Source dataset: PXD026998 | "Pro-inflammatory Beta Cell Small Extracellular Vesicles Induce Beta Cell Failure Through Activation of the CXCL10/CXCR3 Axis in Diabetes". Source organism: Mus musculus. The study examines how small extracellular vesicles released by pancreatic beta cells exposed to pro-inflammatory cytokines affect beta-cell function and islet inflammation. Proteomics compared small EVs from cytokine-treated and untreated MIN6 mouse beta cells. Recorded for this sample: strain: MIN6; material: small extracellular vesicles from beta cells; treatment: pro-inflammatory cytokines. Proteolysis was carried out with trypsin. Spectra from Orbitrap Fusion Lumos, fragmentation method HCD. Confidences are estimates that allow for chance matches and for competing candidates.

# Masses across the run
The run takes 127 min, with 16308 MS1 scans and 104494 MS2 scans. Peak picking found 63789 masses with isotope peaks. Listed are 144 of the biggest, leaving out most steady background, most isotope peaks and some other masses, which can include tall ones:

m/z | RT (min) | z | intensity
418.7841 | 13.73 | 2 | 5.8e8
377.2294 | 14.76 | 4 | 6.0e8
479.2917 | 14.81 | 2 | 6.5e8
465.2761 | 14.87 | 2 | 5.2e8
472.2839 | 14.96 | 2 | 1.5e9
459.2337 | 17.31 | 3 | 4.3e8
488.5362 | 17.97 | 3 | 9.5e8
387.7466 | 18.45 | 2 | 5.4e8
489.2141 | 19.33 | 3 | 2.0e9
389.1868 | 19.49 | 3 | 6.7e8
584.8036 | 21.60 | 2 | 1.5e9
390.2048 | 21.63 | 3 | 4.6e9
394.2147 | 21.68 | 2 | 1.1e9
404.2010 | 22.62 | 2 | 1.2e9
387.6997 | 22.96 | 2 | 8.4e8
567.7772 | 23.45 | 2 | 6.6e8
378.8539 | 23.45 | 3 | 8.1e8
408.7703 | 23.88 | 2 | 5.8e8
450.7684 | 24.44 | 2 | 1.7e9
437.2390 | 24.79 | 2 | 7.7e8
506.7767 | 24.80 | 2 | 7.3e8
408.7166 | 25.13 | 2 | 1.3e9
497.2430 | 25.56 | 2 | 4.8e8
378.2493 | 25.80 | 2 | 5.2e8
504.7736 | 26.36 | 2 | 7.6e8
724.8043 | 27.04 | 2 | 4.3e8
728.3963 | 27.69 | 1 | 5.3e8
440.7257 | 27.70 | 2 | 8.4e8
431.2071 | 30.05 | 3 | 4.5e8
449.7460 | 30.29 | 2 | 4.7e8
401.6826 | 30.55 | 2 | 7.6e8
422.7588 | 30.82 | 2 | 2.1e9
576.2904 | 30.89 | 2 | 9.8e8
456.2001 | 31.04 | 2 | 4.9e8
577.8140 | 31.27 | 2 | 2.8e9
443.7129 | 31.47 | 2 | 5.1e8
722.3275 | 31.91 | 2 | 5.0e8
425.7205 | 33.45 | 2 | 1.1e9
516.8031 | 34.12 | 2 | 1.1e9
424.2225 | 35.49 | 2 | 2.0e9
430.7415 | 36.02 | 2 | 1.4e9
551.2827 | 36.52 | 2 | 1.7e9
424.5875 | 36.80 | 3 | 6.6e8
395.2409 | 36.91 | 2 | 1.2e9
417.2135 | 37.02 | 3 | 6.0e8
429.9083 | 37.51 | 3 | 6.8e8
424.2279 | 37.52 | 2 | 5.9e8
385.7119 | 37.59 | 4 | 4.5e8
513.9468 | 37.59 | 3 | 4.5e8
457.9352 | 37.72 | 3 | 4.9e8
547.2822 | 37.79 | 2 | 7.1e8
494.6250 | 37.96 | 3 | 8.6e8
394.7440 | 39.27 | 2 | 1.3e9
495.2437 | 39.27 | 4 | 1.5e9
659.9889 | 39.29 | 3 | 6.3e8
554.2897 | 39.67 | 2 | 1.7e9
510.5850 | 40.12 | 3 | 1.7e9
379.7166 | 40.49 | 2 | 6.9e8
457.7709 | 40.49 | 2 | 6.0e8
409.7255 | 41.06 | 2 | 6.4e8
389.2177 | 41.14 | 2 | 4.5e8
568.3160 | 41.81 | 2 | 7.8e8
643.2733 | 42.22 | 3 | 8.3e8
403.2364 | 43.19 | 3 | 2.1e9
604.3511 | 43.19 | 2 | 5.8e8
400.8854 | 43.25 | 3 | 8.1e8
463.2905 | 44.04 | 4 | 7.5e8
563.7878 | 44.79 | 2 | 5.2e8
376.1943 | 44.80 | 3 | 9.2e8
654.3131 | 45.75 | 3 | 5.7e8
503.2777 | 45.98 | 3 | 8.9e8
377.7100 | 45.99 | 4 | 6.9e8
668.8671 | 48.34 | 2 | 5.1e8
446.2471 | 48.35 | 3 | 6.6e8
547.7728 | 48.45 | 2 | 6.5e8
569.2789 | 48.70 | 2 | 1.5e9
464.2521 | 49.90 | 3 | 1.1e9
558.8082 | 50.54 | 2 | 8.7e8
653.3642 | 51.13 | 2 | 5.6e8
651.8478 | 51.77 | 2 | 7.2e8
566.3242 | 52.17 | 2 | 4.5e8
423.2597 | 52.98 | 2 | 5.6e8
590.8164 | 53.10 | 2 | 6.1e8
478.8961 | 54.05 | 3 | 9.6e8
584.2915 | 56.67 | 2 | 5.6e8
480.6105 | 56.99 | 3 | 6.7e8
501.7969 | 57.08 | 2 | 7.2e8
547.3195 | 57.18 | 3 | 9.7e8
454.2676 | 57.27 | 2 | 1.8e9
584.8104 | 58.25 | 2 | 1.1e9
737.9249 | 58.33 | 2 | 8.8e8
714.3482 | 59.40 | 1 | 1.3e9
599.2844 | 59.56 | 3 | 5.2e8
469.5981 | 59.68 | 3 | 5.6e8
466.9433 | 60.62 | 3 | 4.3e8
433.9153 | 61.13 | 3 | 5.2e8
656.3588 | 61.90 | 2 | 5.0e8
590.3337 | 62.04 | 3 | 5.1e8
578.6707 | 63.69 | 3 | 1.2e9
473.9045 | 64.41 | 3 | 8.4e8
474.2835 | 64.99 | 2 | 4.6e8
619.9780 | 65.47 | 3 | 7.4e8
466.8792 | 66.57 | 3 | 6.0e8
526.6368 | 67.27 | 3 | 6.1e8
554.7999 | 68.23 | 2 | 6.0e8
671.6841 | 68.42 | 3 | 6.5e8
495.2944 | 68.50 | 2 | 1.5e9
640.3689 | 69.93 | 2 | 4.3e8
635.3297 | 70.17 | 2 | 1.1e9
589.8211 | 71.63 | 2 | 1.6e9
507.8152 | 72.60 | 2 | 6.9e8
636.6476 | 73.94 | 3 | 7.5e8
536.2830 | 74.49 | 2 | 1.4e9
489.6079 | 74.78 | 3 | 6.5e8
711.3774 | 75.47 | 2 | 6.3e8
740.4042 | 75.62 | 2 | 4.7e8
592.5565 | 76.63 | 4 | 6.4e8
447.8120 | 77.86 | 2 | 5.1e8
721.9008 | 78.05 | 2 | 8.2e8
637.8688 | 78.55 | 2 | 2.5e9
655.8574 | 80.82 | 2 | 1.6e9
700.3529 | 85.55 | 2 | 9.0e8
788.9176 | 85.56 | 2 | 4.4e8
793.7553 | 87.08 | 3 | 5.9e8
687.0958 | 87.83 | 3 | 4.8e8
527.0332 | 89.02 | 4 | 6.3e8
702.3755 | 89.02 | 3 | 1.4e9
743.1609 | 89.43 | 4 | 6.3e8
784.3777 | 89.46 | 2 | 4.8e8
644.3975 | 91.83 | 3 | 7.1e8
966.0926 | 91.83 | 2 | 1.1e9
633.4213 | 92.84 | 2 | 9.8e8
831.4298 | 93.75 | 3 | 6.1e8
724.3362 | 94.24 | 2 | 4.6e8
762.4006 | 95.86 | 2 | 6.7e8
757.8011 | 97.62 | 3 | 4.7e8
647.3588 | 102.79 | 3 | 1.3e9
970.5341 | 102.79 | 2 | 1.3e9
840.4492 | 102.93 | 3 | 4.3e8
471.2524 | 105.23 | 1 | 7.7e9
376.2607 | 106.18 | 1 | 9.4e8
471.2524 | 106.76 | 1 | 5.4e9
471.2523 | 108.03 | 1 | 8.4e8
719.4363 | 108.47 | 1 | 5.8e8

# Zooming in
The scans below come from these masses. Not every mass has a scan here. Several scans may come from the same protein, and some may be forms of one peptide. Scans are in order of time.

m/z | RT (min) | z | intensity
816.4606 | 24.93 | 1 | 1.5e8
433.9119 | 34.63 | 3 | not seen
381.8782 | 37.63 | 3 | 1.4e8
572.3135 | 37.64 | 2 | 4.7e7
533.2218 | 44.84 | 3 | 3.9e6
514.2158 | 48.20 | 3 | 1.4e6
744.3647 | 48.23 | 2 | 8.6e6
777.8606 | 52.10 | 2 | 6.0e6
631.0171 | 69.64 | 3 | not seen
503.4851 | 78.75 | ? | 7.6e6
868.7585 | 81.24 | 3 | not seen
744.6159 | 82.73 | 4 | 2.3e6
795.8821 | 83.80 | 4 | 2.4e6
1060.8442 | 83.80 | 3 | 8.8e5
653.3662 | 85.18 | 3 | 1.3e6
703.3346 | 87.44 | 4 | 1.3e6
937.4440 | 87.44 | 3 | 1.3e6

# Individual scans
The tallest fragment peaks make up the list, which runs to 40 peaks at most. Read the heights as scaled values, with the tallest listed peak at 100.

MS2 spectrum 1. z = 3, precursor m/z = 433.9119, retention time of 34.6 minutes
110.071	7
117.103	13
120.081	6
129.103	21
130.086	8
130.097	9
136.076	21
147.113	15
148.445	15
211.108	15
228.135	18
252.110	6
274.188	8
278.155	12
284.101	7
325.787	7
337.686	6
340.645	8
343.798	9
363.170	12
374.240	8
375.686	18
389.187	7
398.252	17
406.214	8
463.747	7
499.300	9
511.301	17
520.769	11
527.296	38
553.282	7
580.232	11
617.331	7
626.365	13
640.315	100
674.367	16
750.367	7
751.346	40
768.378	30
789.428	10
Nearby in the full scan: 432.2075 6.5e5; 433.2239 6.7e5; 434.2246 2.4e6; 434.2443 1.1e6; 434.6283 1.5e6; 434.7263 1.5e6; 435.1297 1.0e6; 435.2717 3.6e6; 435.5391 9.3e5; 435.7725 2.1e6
Ranked matches:
* RIGAEVYHNLK, very high, 99%
Interpreted peaks:
110.071	7	immonium H
117.103	13	unassigned
120.081	6	unassigned
129.103	21	y1-H2O+
130.086	8	y1-NH3+
130.097	9	unassigned
136.076	21	immonium Y
147.113	15	y1+
148.445	15	unassigned
211.108	15	unassigned
228.135	18	unassigned
252.110	6	unassigned
274.188	8	unassigned
278.155	12	unassigned
284.101	7	unassigned
325.787	7	unassigned
337.686	6	y5++
340.645	8	unassigned
343.798	9	unassigned
363.170	12	unassigned
374.240	8	y3+
375.686	18	unassigned
389.187	7	unassigned
398.252	17	b4+
406.214	8	unassigned
463.747	7	b8++
499.300	9	a5+
511.301	17	y4+
520.769	11	b9++
527.296	38	b5+
553.282	7	unassigned
580.232	11	unassigned
617.331	7	unassigned
626.365	13	b6+
640.315	100	unassigned
674.367	16	y5+
750.367	7	unassigned
751.346	40	unassigned
768.378	30	unassigned
789.428	10	b7+

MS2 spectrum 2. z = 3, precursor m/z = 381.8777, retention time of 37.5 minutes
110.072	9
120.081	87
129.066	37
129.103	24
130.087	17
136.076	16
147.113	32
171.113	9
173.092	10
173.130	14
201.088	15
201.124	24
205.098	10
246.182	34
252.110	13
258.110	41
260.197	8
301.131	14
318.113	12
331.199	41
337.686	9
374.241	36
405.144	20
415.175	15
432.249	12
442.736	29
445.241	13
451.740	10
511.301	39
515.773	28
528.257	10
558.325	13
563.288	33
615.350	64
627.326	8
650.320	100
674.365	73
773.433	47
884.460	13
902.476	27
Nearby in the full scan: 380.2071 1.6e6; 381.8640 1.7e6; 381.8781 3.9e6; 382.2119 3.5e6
Against scan 1, the neutral mass is about 156.10 Da lighter. The peaks in common include that scan's y1+, y3+, y4+, y5+ and y5++.
Ranked matches:
* IGAEVYHNLK, very high, 99%
Interpreted peaks:
110.072	9	immonium H
120.081	87	unassigned
129.066	37	unassigned
129.103	24	y1-H2O+
130.087	17	y1-NH3+
136.076	16	immonium Y
147.113	32	y1+
171.113	9	b2+
173.092	10	unassigned
173.130	14	unassigned
201.088	15	unassigned
201.124	24	unassigned
205.098	10	unassigned
246.182	34	unassigned
252.110	13	unassigned
258.110	41	int(GAE)
260.197	8	y2+
301.131	14	unassigned
318.113	12	unassigned
331.199	41	unassigned
337.686	9	y5++
374.241	36	y3+
405.144	20	unassigned
415.175	15	int(YHN)
432.249	12	unassigned
442.736	29	y7-H2O++
445.241	13	unassigned
451.740	10	y7++
511.301	39	y4+
515.773	28	y9++
528.257	10	int(YHNL)
558.325	13	unassigned
563.288	33	unassigned
615.350	64	unassigned
627.326	8	unassigned
650.320	100	unassigned
674.365	73	y5+
773.433	47	y6+
884.460	13	y7-H2O+
902.476	27	y7+
Another precursor seems to contribute: FGLNPSK, charge 2, m/z 381.71; its peaks: b2+ 205.10, y3+ 331.20, y4+ 445.24, y5+ 558.33, y6+ 615.35

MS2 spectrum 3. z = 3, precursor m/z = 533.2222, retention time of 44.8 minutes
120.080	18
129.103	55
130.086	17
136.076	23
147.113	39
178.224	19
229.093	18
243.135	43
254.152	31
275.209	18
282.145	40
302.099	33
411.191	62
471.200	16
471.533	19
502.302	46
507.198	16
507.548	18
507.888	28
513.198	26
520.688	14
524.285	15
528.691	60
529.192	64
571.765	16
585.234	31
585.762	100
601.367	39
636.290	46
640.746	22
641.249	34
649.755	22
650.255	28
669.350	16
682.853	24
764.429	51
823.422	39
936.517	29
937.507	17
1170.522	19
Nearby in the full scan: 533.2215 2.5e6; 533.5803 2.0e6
Ranked matches:
* EGLELPEDEEEKK and an iron(III) ion in place of three protons (+52.911 Da), position not fixed by the fragments, low, 40%
Interpreted peaks:
120.080	18	unassigned
129.103	55	y1-H2O+
130.086	17	y1-NH3+
136.076	23	unassigned
147.113	39	y1+
178.224	19	unassigned
229.093	18	unassigned
243.135	43	unassigned
254.152	31	unassigned
275.209	18	y2+
282.145	40	b3-H2O+
302.099	33	unassigned
411.191	62	b4-H2O+
471.200	16	y11+++
471.533	19	y11+++ M+1
502.302	46	unassigned
507.198	16	unassigned
507.548	18	unassigned
507.888	28	unassigned
513.198	26	unassigned
520.688	14	unassigned
524.285	15	unassigned
528.691	60	y8++
529.192	64	y8++ M+1
571.765	16	unassigned
585.234	31	y9++
585.762	100	unassigned
601.367	39	unassigned
636.290	46	unassigned
640.746	22	y10-H2O++
641.249	34	y10-NH3++
649.755	22	y10++
650.255	28	y10++ M+1
669.350	16	unassigned
682.853	24	unassigned
764.429	51	unassigned
823.422	39	unassigned
936.517	29	unassigned
937.507	17	unassigned
1170.522	19	unassigned

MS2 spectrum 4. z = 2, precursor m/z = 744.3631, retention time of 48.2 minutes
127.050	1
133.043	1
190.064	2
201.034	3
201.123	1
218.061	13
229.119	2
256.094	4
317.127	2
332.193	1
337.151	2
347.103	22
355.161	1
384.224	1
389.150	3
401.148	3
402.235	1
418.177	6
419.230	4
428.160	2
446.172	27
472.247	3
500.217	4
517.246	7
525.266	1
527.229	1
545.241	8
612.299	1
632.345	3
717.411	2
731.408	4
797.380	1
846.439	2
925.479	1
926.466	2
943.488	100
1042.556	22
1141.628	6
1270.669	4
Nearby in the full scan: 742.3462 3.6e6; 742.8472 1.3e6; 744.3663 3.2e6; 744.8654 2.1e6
Ranked matches:
* GC[+57.0215]EVVPDVNVSGQK, very high, 99%
Interpreted peaks:
127.050	1	unassigned
133.043	1	immonium C(cam)
190.064	2	a2+
201.034	3	unassigned
201.123	1	int(EV-CO)
218.061	13	b2+
229.119	2	int(EV)
256.094	4	unassigned
317.127	2	unassigned
332.193	1	y3+
337.151	2	unassigned
347.103	22	b3+
355.161	1	unassigned
384.224	1	unassigned
389.150	3	int(C[+57.0215]EV)
401.148	3	unassigned
402.235	1	unassigned
418.177	6	a4+
419.230	4	y4+
428.160	2	b4-H2O+
446.172	27	b4+
472.247	3	y9++
500.217	4	unassigned
517.246	7	a5+
525.266	1	int(PDVNV)
527.229	1	b5-H2O+
545.241	8	b5+
612.299	1	int(PDVNVS)
632.345	3	y6+
717.411	2	unassigned
731.408	4	y7+
797.380	1	unassigned
846.439	2	y8+
925.479	1	y9-H2O+
926.466	2	y9-NH3+
943.488	100	y9+
1042.556	22	y10+
1141.628	6	y11+
1270.669	4	y12+

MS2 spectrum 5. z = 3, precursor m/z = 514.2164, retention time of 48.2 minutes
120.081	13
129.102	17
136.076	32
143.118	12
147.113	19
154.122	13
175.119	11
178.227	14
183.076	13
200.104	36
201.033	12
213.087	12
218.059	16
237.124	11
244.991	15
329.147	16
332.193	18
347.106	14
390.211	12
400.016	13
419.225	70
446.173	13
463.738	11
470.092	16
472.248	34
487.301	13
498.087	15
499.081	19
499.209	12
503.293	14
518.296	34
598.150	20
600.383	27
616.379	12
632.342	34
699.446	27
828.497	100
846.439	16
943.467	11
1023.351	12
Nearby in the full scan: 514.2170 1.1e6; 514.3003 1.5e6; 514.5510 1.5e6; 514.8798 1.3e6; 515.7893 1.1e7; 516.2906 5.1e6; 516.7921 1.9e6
Against scan 4, this peptide measures about 52.92 Da heavier. Recurring here: scan 4's b2+, y3+, y4+, y6+, y8+, y9+ and y9++. Moved by the same mass: scan 4's b3+ to 400.02, b4+ to 499.08, b5+ to 598.15.
Ranked matches:
* GC[+57.0215]EVVPDVNVSGQK with an iron(III) ion in place of three protons (+52.911 Da); the site is not settled, high, 90%
Interpreted peaks:
120.081	13	unassigned
129.102	17	y1-H2O+
136.076	32	unassigned
143.118	12	unassigned
147.113	19	y1+
154.122	13	unassigned
175.119	11	unassigned
178.227	14	unassigned
183.076	13	unassigned
200.104	36	unassigned
201.033	12	unassigned
213.087	12	unassigned
218.059	16	b2+
237.124	11	unassigned
244.991	15	unassigned
329.147	16	int(DVN)
332.193	18	y3+
347.106	14	unassigned
390.211	12	unassigned
400.016	13	b3+
419.225	70	y4+
446.173	13	unassigned
463.738	11	y9-NH3++
470.092	16	unassigned
472.248	34	y9++
487.301	13	unassigned
498.087	15	unassigned
499.081	19	b4+
499.209	12	unassigned
503.293	14	unassigned
518.296	34	y5+
598.150	20	b5+
600.383	27	unassigned
616.379	12	unassigned
632.342	34	y6+
699.446	27	unassigned
828.497	100	unassigned
846.439	16	y8+
943.467	11	y9+
1023.351	12	b9+

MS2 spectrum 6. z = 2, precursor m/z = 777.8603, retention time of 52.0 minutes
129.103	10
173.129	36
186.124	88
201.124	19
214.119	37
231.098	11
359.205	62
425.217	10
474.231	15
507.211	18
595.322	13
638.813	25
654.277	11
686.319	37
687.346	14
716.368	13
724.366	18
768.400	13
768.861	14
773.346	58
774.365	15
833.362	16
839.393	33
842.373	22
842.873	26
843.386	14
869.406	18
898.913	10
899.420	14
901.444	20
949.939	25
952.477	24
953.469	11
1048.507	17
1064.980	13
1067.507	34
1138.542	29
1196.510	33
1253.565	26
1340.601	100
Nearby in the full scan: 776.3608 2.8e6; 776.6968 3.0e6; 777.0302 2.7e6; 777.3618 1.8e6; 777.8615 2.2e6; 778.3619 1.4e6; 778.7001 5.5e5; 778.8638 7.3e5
Ranked matches:
* YDLDFKSPDDPSR, very high, 99%
Interpreted peaks:
129.103	10	unassigned
173.129	36	unassigned
186.124	88	unassigned
201.124	19	unassigned
214.119	37	unassigned
231.098	11	unassigned
359.205	62	y3+
425.217	10	unassigned
474.231	15	y4+
507.211	18	b4+
595.322	13	unassigned
638.813	25	y11++
654.277	11	b5+
686.319	37	y6+
687.346	14	unassigned
716.368	13	unassigned
724.366	18	unassigned
768.400	13	unassigned
768.861	14	precursor-H2O++
773.346	58	y7+
774.365	15	unassigned
833.362	16	unassigned
839.393	33	unassigned
842.373	22	unassigned
842.873	26	unassigned
843.386	14	unassigned
869.406	18	b7+
898.913	10	unassigned
899.420	14	unassigned
901.444	20	y8+
949.939	25	unassigned
952.477	24	unassigned
953.469	11	unassigned
1048.507	17	y9+
1064.980	13	unassigned
1067.507	34	unassigned
1138.542	29	unassigned
1196.510	33	b10+
1253.565	26	unassigned
1340.601	100	unassigned
Another precursor seems to contribute: NVSDADIDEGLYSR, charge 2, m/z 777.36; its peaks: b2+ 214.12, y3+ 425.22, y5+ 595.32, y6+ 724.37, y7+ 839.39, y8+ 952.48, y9+ 1067.51, y10+ 1138.54, y11+ 1253.57, y12+ 1340.60

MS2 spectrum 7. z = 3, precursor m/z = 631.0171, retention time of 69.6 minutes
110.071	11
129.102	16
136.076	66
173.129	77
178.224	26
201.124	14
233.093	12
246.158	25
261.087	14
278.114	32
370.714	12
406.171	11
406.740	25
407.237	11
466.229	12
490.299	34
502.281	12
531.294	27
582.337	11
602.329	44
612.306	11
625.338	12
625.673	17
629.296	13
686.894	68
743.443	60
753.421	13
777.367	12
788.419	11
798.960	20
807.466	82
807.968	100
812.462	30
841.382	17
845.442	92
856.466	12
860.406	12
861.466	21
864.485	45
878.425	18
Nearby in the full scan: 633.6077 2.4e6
Ranked matches:
* YNQILRIEEELGSKAK, high, 90%
Interpreted peaks:
110.071	11	unassigned
129.102	16	y1-H2O+
136.076	66	immonium Y
173.129	77	unassigned
178.224	26	unassigned
201.124	14	y2-NH3+
233.093	12	unassigned
246.158	25	unassigned
261.087	14	b2-NH3+
278.114	32	b2+
370.714	12	unassigned
406.171	11	b3+
406.740	25	unassigned
407.237	11	unassigned
466.229	12	unassigned
490.299	34	y5+
502.281	12	unassigned
531.294	27	unassigned
582.337	11	unassigned
602.329	44	unassigned
612.306	11	unassigned
625.338	12	precursor-NH3+++
625.673	17	precursor-NH3+++ M+1
629.296	13	unassigned
686.894	68	y12++
743.443	60	y13++
753.421	13	unassigned
777.367	12	unassigned
788.419	11	unassigned
798.960	20	y14-NH3++
807.466	82	y14++
807.968	100	y14++ M+1
812.462	30	unassigned
841.382	17	unassigned
845.442	92	unassigned
856.466	12	unassigned
860.406	12	unassigned
861.466	21	y8+
864.485	45	y15++
878.425	18	unassigned

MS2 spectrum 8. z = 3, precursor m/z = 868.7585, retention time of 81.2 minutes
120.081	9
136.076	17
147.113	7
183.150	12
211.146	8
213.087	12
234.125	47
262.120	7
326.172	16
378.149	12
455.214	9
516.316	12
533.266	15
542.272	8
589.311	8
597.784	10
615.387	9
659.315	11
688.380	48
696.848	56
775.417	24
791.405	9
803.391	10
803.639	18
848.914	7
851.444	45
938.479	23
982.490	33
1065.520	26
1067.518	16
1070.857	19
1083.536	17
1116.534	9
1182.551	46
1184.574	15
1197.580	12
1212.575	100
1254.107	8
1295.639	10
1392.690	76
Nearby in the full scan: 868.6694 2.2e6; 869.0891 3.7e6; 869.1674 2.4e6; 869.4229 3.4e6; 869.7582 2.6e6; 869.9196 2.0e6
Ranked matches:
* RGFEVVYMTEPIDEYC[+57.0215]VQQLK, very high, 99%
Interpreted peaks:
120.081	9	immonium F
136.076	17	immonium Y
147.113	7	y1+
183.150	12	int(PI-CO)
211.146	8	int(PI)
213.087	12	unassigned
234.125	47	unassigned
262.120	7	unassigned
326.172	16	int(PID)
378.149	12	unassigned
455.214	9	int(EPID)
516.316	12	y4+
533.266	15	b9-H2O++
542.272	8	b9++
589.311	8	b5+
597.784	10	b10-H2O++
615.387	9	y5+
659.315	11	unassigned
688.380	48	b6+
696.848	56	y11++
775.417	24	y6+
791.405	9	unassigned
803.391	10	unassigned
803.639	18	unassigned
848.914	7	unassigned
851.444	45	b7+
938.479	23	y7+
982.490	33	b8+
1065.520	26	b9-H2O+
1067.518	16	y8+
1070.857	19	unassigned
1083.536	17	b9+
1116.534	9	unassigned
1182.551	46	y9+
1184.574	15	a10+
1197.580	12	unassigned
1212.575	100	b10+
1254.107	8	unassigned
1295.639	10	y10+
1392.690	76	y11+

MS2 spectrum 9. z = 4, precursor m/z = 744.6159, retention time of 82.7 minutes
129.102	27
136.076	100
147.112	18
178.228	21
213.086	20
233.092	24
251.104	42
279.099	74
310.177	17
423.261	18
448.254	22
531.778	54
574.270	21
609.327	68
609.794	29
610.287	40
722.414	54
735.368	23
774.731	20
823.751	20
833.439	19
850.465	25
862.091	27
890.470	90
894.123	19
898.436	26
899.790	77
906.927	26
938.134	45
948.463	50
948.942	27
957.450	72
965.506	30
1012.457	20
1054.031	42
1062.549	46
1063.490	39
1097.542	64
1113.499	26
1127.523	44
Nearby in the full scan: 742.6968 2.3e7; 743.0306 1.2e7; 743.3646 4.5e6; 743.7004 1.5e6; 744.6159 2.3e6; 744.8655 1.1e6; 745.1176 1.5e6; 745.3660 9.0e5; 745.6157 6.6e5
Ranked matches:
* YDLDFKSPDDPSRYITPDQLADLYK, very high, 99%
Interpreted peaks:
129.102	27	y1-H2O+
136.076	100	immonium Y
147.112	18	y1+
178.228	21	unassigned
213.086	20	int(PD)
233.092	24	unassigned
251.104	42	a2+
279.099	74	b2+
310.177	17	y2+
423.261	18	y3+
448.254	22	unassigned
531.778	54	y9++
574.270	21	unassigned
609.327	68	y5+
609.794	29	unassigned
610.287	40	unassigned
722.414	54	y6+
735.368	23	unassigned
774.731	20	y20+++
823.751	20	y21+++
833.439	19	y7-NH3+
850.465	25	y7+
862.091	27	y22+++
890.470	90	y15++
894.123	19	unassigned
898.436	26	unassigned
899.790	77	y23+++
906.927	26	b15++
938.134	45	y24+++
948.463	50	b8-H2O+
948.942	27	b16-NH3++
957.450	72	b16++
965.506	30	y8+
1012.457	20	unassigned
1054.031	42	y18++
1062.549	46	y9+
1063.490	39	b18++
1097.542	64	y19++
1113.499	26	unassigned
1127.523	44	b19++

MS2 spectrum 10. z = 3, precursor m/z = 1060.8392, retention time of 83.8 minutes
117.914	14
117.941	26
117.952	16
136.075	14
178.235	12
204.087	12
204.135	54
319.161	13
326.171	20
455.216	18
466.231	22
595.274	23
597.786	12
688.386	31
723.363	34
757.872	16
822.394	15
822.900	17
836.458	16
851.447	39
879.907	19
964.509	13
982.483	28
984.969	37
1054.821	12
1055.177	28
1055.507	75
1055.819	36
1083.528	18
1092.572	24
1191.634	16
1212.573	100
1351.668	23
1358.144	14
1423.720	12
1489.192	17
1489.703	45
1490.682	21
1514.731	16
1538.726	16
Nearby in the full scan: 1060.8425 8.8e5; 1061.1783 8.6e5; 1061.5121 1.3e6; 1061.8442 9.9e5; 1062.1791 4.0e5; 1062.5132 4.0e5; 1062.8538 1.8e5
Against scan 8, the neutral mass is about 576.24 Da heavier. Shared peaks include scan 8's b6+, b7+, b8+, b9+ and b10+. Shifted by that mass: that scan's y1+ to 723.36 (y6+ here), y4+ to 1092.57 (y9+ here), y5+ to 1191.63 (y10+ here), y6+ to 1351.67 (y11+ here), y7+ to 1514.73 (y12+ here).
Ranked matches:
* RGFEVVYMTEPIDEYC[+57.0215]VQQLKEFDGK, very high, 99%
Interpreted peaks:
117.914	14	unassigned
117.941	26	unassigned
117.952	16	unassigned
136.075	14	immonium Y
178.235	12	unassigned
204.087	12	unassigned
204.135	54	y2+
319.161	13	y3+
326.171	20	int(PID)
455.216	18	int(EPID)
466.231	22	y4+
595.274	23	y5+
597.786	12	b10-H2O++
688.386	31	b6+
723.363	34	y6+
757.872	16	y12++
822.394	15	y13++
822.900	17	y13++ M+1
836.458	16	y7+
851.447	39	b7+
879.907	19	y14++
964.509	13	y8+
982.483	28	b8+
984.969	37	y16++
1054.821	12	unassigned
1055.177	28	precursor-NH3+++
1055.507	75	precursor-NH3+++ M+1
1055.819	36	unassigned
1083.528	18	b9+
1092.572	24	y9+
1191.634	16	y10+
1212.573	100	b10+
1351.668	23	y11+
1358.144	14	b22++
1423.720	12	unassigned
1489.192	17	b24++
1489.703	45	b24++ M+1
1490.682	21	unassigned
1514.731	16	y12+
1538.726	16	unassigned

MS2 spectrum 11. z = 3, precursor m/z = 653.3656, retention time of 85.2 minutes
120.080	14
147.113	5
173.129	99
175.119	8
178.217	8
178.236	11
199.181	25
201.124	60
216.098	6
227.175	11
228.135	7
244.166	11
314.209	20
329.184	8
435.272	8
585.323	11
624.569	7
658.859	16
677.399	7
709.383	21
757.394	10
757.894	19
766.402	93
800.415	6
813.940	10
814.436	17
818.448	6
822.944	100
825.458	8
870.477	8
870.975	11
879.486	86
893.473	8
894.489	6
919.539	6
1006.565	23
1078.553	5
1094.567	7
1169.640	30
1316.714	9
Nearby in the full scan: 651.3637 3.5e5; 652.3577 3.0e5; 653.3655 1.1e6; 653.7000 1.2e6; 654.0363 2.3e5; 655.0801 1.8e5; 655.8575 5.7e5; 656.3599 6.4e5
Ranked matches:
* SLIINTFYSNKEIFLR, very high, 99%
Interpreted peaks:
120.080	14	immonium F
147.113	5	unassigned
173.129	99	a2+
175.119	8	y1+
178.217	8	unassigned
178.236	11	unassigned
199.181	25	int(LI-CO)
201.124	60	b2+
216.098	6	int(NT)
227.175	11	int(LI)
228.135	7	int(IN)
244.166	11	unassigned
314.209	20	b3+
329.184	8	int(INT)
435.272	8	y3+
585.323	11	y9++
624.569	7	unassigned
658.859	16	y10++
677.399	7	y5+
709.383	21	y11++
757.394	10	y12-H2O++
757.894	19	y12-NH3++
766.402	93	y12++
800.415	6	unassigned
813.940	10	y13-H2O++
814.436	17	y13-NH3++
818.448	6	unassigned
822.944	100	y13++
825.458	8	unassigned
870.477	8	y14-H2O++
870.975	11	y14-NH3++
879.486	86	y14++
893.473	8	unassigned
894.489	6	unassigned
919.539	6	y7+
1006.565	23	y8+
1078.553	5	unassigned
1094.567	7	unassigned
1169.640	30	y9+
1316.714	9	y10+

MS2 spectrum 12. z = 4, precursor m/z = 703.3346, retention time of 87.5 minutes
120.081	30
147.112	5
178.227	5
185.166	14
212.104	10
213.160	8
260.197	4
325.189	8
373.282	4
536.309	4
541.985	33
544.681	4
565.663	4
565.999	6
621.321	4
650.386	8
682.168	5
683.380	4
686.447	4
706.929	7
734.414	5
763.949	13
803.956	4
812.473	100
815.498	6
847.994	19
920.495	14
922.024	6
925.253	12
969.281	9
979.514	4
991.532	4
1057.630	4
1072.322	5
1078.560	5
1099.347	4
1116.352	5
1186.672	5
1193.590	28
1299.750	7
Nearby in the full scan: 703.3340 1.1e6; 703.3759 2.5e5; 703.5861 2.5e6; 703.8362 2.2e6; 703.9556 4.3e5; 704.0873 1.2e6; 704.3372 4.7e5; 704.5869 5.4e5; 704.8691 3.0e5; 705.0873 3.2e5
Ranked matches:
* DATNVGDEGGFAPNILENKEALELLK with an iron(III) ion in place of three protons (+52.911 Da); the site is not settled, high, 90%
Interpreted peaks:
120.081	30	immonium F
147.112	5	y1+
178.227	5	unassigned
185.166	14	unassigned
212.104	10	int(PN)
213.160	8	unassigned
260.197	4	y2+
325.189	8	int(PNI)
373.282	4	y3+
536.309	4	unassigned
541.985	33	y14+++
544.681	4	unassigned
565.663	4	y15+++
565.999	6	y15+++ M+1
621.321	4	unassigned
650.386	8	y11++
682.168	5	unassigned
683.380	4	unassigned
686.447	4	y6+
706.929	7	y12++
734.414	5	unassigned
763.949	13	y13++
803.956	4	y14-NH3++
812.473	100	y14++
815.498	6	y7+
847.994	19	y15++
920.495	14	unassigned
922.024	6	unassigned
925.253	12	unassigned
969.281	9	b10+
979.514	4	unassigned
991.532	4	unassigned
1057.630	4	y9+
1072.322	5	unassigned
1078.560	5	unassigned
1099.347	4	unassigned
1116.352	5	b11+
1186.672	5	y10+
1193.590	28	unassigned
1299.750	7	y11+

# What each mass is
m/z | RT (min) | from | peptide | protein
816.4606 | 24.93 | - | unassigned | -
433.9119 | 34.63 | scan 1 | RIGAEVYHNLK | Eno1
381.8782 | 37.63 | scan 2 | IGAEVYHNLK | Eno1
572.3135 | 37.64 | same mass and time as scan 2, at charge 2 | IGAEVYHNLK | Eno1
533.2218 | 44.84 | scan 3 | EGLELPEDEEEKK + an iron(III) ion in place of three protons (+52.911 Da) (site open) (only a guess) | Hsp90ab1 (or a close relative), if the peptide is right
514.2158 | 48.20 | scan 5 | GC[+57.0215]EVVPDVNVSGQK + an iron(III) ion in place of three protons (+52.911 Da) (site open) | -
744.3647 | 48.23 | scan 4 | GC[+57.0215]EVVPDVNVSGQK | -
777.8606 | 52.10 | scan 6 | YDLDFKSPDDPSR | Eno1
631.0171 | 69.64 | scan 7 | YNQILRIEEELGSKAK | Eno1
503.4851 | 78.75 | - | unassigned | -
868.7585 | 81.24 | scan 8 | RGFEVVYMTEPIDEYC[+57.0215]VQQLK | Hsp90ab1
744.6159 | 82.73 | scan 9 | YDLDFKSPDDPSRYITPDQLADLYK | Eno1
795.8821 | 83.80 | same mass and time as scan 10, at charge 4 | RGFEVVYMTEPIDEYC[+57.0215]VQQLKEFDGK | Hsp90ab1
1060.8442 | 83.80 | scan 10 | RGFEVVYMTEPIDEYC[+57.0215]VQQLKEFDGK | Hsp90ab1
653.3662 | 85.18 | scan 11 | SLIINTFYSNKEIFLR | Hsp90ab1 (or a close relative)
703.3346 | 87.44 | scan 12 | DATNVGDEGGFAPNILENKEALELLK, carrying an iron(III) ion in place of three protons (+52.911 Da) at an undetermined site | Eno1
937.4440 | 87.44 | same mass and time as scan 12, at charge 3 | DATNVGDEGGFAPNILENKEALELLK with an iron(III) ion in place of three protons (+52.911 Da) (unlocalised) | Eno1

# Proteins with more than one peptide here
- Scans 1, 2, 6, 7, 9 and 12: 6 peptides of Alpha-enolase (Eno1, P17182). These scans cover residues 183-193, 203-228, 257-281 and 407-422 of its 434 residues.
- Scans 8, 10 and 11: 3 peptides of Heat shock protein HSP 90-beta (Hsp90ab1, P11499). These scans cover residues 26-41 and 506-531 of its 724 residues. 1 of the peptides could also come from a close relative. Scan 3 may belong here too.